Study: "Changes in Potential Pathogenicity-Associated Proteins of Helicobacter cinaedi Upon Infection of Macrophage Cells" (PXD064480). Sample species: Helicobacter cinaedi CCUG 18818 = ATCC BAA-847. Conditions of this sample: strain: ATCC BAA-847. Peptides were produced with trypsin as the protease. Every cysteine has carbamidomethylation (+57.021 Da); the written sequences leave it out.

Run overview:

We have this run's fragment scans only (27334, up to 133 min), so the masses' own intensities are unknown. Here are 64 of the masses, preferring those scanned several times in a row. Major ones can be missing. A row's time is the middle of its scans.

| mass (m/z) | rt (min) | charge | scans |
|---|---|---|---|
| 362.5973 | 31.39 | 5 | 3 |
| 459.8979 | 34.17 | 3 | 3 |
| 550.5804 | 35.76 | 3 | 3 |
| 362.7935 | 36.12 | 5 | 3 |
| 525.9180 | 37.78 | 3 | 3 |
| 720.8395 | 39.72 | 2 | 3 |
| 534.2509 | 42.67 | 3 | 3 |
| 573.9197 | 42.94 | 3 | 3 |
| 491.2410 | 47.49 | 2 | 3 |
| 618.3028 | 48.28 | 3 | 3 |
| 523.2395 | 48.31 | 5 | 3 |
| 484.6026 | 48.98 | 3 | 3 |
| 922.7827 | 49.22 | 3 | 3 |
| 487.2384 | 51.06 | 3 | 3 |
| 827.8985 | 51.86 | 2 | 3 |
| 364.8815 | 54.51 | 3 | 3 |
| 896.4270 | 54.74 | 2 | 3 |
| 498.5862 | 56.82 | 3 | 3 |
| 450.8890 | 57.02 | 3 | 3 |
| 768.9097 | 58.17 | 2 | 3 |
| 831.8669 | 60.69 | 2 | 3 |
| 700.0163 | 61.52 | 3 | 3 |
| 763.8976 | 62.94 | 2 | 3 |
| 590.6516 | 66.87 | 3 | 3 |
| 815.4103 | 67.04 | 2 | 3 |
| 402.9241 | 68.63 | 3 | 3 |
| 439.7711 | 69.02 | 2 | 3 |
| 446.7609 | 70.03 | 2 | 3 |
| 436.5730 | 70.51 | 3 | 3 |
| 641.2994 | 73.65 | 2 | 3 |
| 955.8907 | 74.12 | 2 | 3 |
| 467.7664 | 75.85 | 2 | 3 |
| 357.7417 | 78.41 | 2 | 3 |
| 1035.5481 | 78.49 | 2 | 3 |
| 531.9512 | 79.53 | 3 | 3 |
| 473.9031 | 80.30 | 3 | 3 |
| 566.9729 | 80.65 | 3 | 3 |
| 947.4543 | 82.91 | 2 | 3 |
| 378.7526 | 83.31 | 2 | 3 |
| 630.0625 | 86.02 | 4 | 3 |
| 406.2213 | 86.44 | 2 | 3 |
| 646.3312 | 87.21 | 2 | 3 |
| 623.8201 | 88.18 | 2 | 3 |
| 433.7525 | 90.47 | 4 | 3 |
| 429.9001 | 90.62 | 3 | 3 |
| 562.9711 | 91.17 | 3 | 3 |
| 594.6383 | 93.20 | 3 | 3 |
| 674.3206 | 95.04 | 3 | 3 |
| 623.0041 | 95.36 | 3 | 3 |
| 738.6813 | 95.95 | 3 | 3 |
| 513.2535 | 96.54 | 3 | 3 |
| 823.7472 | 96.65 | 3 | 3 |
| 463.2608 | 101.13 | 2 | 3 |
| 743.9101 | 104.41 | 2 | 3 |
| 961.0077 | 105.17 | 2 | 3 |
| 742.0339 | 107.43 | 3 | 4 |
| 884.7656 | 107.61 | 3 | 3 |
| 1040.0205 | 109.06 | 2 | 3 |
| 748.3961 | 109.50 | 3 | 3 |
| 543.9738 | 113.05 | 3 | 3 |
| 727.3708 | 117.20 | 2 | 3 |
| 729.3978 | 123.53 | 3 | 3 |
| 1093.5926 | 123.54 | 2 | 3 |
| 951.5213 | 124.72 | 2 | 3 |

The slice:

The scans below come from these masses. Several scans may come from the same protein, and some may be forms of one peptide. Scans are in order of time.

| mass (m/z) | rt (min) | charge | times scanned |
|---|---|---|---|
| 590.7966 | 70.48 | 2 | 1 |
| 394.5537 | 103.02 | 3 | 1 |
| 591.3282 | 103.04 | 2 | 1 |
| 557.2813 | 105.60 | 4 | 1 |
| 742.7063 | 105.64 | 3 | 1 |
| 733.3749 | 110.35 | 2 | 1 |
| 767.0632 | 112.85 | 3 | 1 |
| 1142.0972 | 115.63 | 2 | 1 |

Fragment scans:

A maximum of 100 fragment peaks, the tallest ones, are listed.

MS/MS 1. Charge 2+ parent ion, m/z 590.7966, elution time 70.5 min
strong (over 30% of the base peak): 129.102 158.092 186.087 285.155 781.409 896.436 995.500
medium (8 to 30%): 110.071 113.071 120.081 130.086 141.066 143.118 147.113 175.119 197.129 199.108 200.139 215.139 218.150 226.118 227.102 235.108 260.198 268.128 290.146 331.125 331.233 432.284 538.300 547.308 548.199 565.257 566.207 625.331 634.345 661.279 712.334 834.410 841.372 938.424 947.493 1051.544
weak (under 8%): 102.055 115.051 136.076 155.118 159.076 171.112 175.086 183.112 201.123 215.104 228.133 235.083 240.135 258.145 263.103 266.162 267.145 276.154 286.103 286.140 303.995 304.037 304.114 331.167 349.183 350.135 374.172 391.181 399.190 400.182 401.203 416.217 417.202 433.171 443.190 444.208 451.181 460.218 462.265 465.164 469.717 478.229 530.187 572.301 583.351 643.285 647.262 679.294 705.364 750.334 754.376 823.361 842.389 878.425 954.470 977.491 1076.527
Best match: NAVDFSDTLAK
Estimated confidence: 0.99
Also possible: -
Peak labels:
147.113	y1
218.150	y2
331.233	y3
432.284	y4
547.308	y5
634.345	y6
781.409	y7
896.436	y8
995.500	y9
186.087	b2
285.155	b3
400.182	b4
129.102	y1-18
130.086	y1-17
200.139	y2-18
201.123	y2-17
878.425	y8-18
977.491	y9-18
267.145	b3-18
268.128	b3-17
158.092	a2
143.118	AV-28 internal
171.112	AV internal
197.129	TL-18 internal
215.104	VD internal
215.139	TL internal
235.108	FS internal
263.103	DF internal
286.103	SDT-18 internal
286.140	AVD internal
304.114	SDT internal
350.135	DFS internal
401.203	DTLA internal
451.181	FSDT internal
465.164	DFSD internal
120.081	immonium F

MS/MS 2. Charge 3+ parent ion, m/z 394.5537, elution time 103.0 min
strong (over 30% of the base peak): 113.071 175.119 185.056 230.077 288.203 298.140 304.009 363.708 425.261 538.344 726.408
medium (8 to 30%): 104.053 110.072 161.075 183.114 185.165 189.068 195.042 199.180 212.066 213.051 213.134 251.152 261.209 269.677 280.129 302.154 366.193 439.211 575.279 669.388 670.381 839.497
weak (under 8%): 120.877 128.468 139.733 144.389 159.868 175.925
Best match: DNILGMIHIR
Estimated confidence: 0.99
Also possible: -
Peak labels:
175.119	y1
288.203	y2
425.261	y3
213.134	y3(2+)
538.344	y4
269.677	y4(2+)
669.388	y5
726.408	y6
363.708	y6(2+)
839.497	y7
230.077	b2
212.066	b2-18
213.051	b2-17
161.075	GM-28 internal
189.068	GM internal
251.152	IH internal
302.154	LGM internal
439.211	GMIH internal
104.053	immonium M
110.072	immonium H

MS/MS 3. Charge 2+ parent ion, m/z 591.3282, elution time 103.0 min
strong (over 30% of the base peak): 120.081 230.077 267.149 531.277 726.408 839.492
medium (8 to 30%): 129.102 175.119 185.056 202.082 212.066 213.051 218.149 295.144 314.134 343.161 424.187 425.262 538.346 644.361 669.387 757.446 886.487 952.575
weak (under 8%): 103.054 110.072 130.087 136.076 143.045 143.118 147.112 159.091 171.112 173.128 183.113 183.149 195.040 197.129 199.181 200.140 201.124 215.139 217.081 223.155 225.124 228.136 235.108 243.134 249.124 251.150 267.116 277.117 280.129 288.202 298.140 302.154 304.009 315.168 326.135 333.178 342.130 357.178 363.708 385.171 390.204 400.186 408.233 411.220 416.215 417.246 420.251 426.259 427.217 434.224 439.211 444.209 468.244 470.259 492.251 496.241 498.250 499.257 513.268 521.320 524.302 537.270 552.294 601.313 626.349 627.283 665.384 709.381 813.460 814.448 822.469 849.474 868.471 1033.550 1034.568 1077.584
The same neutral mass as scan 2, in a different charge state and at about the same time. Shared peaks include scan 2's y1, y2, y3, y4, y5, y6, y6(2+) and y7.
Best match: DNILGMIHIR
Estimated confidence: 0.99
Also possible: -
Peak labels:
175.119	y1
288.202	y2
425.262	y3
538.346	y4
669.387	y5
726.408	y6
363.708	y6(2+)
839.492	y7
420.251	y7(2+)
952.575	y8
230.077	b2
343.161	b3
513.268	b5
408.233	y3-17
521.320	y4-17
709.381	y6-17
822.469	y7-17
212.066	b2-18
213.051	b2-17
326.135	b3-17
496.241	b5-17
627.283	b6-17
202.082	a2
315.168	a3
143.118	LG-28 internal
171.112	LG internal
200.140	NI-28 internal
223.155	IH-28 internal
228.136	NI internal
251.150	IH internal
302.154	LGM internal
439.211	GMIH internal
110.072	immonium H

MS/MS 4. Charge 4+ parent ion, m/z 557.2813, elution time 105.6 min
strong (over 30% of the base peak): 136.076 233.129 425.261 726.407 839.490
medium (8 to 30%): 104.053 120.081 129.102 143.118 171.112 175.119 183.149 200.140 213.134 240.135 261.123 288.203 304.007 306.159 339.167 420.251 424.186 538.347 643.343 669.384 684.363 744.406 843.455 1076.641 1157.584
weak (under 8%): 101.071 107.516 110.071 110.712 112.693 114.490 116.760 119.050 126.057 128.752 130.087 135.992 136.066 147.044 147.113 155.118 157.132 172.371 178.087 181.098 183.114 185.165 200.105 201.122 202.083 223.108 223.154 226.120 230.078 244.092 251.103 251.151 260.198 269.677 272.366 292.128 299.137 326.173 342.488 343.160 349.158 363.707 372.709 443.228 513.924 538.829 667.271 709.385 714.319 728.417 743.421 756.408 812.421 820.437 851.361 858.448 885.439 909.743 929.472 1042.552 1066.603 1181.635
Compared with scan 3, the neutral mass is about 1044.45 Da heavier. Recurring here: scan 3's y2, y3, y4, y5, y6, y6(2+), y7 and y7(2+).
Best match: YPYYQDSKDNILGMIHIR
Estimated confidence: 0.99
Also possible: -
Peak labels:
175.119	y1
288.203	y2
425.261	y3
213.134	y3(2+)
538.347	y4
269.677	y4(2+)
669.384	y5
726.407	y6
363.707	y6(2+)
839.490	y7
420.251	y7(2+)
1181.635	y10
756.408	y13(2+)
820.437	y14(2+)
261.123	b2
424.186	b3
709.385	y6-17
233.129	a2
143.118	LG-28 internal
171.112	LG internal
202.083	DN-28 internal
223.154	IH-28 internal
230.078	DN internal
244.092	QD internal
251.151	IH internal
292.128	YQ internal
343.160	DNI internal
667.271	PYYQD internal
101.071	immonium Q
104.053	immonium M
110.071	immonium H
136.076	immonium Y

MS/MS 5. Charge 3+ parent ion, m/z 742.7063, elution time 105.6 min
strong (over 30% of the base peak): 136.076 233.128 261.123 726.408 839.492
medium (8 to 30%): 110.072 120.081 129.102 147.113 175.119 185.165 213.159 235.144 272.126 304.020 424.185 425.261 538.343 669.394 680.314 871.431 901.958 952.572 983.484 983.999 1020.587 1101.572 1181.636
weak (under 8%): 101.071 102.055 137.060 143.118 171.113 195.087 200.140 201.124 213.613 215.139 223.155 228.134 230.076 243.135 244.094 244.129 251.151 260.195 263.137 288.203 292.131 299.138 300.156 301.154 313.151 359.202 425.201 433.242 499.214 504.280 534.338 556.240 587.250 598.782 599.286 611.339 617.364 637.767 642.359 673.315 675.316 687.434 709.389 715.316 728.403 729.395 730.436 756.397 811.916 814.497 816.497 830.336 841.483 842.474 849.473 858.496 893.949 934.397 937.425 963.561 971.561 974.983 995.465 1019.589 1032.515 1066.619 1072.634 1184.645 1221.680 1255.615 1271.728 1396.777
The same neutral mass as scan 4, at another charge and at about the same time. The peaks in common include that scan's y2, y3, y4, y5, y6, y7, y10 and y13(2+).
Best match: YPYYQDSKDNILGMIHIR
Estimated confidence: 0.99
Also possible: -
Peak labels:
175.119	y1
288.203	y2
425.261	y3
538.343	y4
669.394	y5
726.408	y6
839.492	y7
952.572	y8
1066.619	y9
1181.636	y10
1396.777	y12
756.397	y13(2+)
901.958	y15(2+)
983.484	y16(2+)
261.123	b2
424.185	b3
587.250	b4
715.316	b5
830.336	b6
637.767	b10(2+)
709.389	y6-17
811.916	y14-17(2+)
974.983	y16-17(2+)
233.128	a2
143.118	LG-28 internal
171.113	LG internal
200.140	NI-28 internal
223.155	IH-28 internal
228.134	NI internal
230.076	DN internal
244.094	QD internal
244.129	KD internal
251.151	IH internal
292.131	YQ internal
101.071	immonium Q
110.072	immonium H
136.076	immonium Y

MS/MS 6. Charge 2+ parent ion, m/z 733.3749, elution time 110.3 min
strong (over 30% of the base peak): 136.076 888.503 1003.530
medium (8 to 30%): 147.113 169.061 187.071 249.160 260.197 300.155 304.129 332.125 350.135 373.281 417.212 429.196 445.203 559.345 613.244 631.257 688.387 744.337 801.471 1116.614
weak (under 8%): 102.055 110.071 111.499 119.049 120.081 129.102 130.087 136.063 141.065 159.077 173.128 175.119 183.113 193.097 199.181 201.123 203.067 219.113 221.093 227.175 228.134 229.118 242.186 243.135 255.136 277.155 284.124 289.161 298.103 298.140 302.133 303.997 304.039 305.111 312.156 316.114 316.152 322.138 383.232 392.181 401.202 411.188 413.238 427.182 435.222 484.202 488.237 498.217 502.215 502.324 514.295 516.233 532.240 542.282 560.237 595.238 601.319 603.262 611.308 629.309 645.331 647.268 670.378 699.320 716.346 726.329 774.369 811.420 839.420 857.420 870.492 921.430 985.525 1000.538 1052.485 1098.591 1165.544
Best match: EGYIDSIEGEIIK
Estimated confidence: 0.99
Also possible: -
Peak labels:
147.113	y1
260.197	y2
373.281	y3
502.324	y4
559.345	y5
688.387	y6
801.471	y7
888.503	y8
1003.530	y9
1116.614	y10
187.071	b2
350.135	b3
129.102	y1-18
130.087	y1-17
242.186	y2-18
670.378	y6-18
870.492	y8-18
985.525	y9-18
169.061	b2-18
332.125	b3-18
560.237	b5-18
647.268	b6-18
102.055	a1
159.077	a2
322.138	a3
173.128	SI-28 internal
183.113	SI-18 internal
193.097	GY-28 internal
199.181	II-28 internal
201.123	SI internal
203.067	DS internal
221.093	GY internal
227.175	II internal
229.118	ID internal
243.135	IE internal
249.160	YI-28 internal
277.155	YI internal
298.103	EGE-18 internal
298.140	IDS-18 internal
300.155	IEG internal
316.114	EGE internal
316.152	IDS internal
392.181	YID internal
413.238	GEII internal
429.196	IEGE internal
136.076	immonium Y

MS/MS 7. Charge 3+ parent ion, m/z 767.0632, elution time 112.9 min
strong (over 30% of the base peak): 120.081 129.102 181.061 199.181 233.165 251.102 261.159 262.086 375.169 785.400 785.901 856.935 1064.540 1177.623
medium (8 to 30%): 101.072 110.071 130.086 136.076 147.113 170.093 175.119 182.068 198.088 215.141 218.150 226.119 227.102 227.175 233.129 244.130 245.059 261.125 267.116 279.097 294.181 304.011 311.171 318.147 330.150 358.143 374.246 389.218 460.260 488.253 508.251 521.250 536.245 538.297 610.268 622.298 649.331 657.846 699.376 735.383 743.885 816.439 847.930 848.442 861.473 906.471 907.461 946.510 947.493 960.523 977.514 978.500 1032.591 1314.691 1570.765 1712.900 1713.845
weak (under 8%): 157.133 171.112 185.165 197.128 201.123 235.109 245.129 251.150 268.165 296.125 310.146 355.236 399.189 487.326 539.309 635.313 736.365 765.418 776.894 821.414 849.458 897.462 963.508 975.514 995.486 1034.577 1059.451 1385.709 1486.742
Best match: NM(ox)IIVPETAHISEILTTMNR
Estimated confidence: 0.99
Also possible: -
Peak labels:
175.119	y1
521.250	y4
261.125	y4(2+)
622.298	y5
735.383	y6
977.514	y8
1064.540	y9
1177.623	y10
1314.691	y11
657.846	y11(2+)
1385.709	y12
743.885	y13(2+)
856.935	y15(2+)
906.471	y16(2+)
262.086	b2
375.169	b3
488.253	b4
649.331	y11-17(2+)
847.930	y15-18(2+)
897.462	y16-18(2+)
198.088	b2-64
245.059	b2-17
311.171	b3-64
358.143	b3-17
460.260	a4
399.189	PETA internal
536.245	PETAH internal
110.071	immonium H

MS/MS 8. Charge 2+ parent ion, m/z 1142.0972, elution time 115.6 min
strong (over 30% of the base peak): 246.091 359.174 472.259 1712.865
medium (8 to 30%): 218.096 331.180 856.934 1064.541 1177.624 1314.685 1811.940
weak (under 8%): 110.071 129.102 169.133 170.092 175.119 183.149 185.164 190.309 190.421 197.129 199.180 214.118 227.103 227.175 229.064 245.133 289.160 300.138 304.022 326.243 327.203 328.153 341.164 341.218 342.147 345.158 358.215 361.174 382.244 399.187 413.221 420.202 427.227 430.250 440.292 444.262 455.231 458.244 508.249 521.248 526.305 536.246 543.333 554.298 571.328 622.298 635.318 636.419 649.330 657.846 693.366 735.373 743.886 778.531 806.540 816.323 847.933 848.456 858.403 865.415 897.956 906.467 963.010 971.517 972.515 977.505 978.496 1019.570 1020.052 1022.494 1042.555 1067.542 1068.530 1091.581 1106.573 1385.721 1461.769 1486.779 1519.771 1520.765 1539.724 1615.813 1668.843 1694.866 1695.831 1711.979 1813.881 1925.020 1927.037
Relative to scan 7, the neutral mass is about 15.99 Da lighter. The peaks in common include scan 7's y9, y10, y11, y11(2+), y12, y13(2+), y15(2+) and y16(2+). Shifted by that mass: that scan's b2 to 246.091, b3 to 359.174, b4 to 472.259.
Best match: NMIIVPETAHISEILTTMNR
Estimated confidence: 0.99
Also possible: -
Peak labels:
175.119	y1
289.160	y2
420.202	y3
521.248	y4
622.298	y5
977.505	y8
1064.541	y9
1177.624	y10
1314.685	y11
657.846	y11(2+)
1385.721	y12
693.366	y12(2+)
1486.779	y13
743.886	y13(2+)
1615.813	y14
1712.865	y15
856.934	y15(2+)
1811.940	y16
906.467	y16(2+)
1925.020	y17
963.010	y17(2+)
246.091	b2
359.174	b3
472.259	b4
571.328	b5
1106.573	b10
649.330	y11-17(2+)
1694.866	y15-18
1695.831	y15-17
847.933	y15-18(2+)
897.956	y16-17(2+)
229.064	b2-17
341.164	b3-18
342.147	b3-17
455.231	b4-17
554.298	b5-17
218.096	a2
331.180	a3
444.262	a4
543.333	a5
169.133	VP-28 internal
197.129	VP internal
199.180	II-28 internal
227.103	PE internal
227.175	II internal
245.133	MI internal
326.243	IIV internal
328.153	PET internal
358.215	MII internal
399.187	PETA internal
536.246	PETAH internal
110.071	immonium H

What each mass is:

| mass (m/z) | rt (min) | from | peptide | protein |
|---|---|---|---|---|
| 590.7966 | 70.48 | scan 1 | NAVDFSDTLAK | corC |
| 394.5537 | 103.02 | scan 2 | DNILGMIHIR | corC |
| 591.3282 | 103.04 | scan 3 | DNILGMIHIR | corC |
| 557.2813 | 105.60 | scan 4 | YPYYQDSKDNILGMIHIR | corC |
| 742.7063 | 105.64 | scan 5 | YPYYQDSKDNILGMIHIR | corC |
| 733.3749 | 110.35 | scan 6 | EGYIDSIEGEIIK | corC |
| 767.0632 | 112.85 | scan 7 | NM(ox)IIVPETAHISEILTTMNR | corC |
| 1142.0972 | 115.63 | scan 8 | NMIIVPETAHISEILTTMNR | corC |

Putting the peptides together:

- Scans 1, 2, 3, 4, 5, 6, 7 and 8: 5 peptides of Magnesium and cobalt efflux protein (corC, A0AAI8MML5). These scans cover residues 199-222, 255-272 and 292-311 of its 440 residues.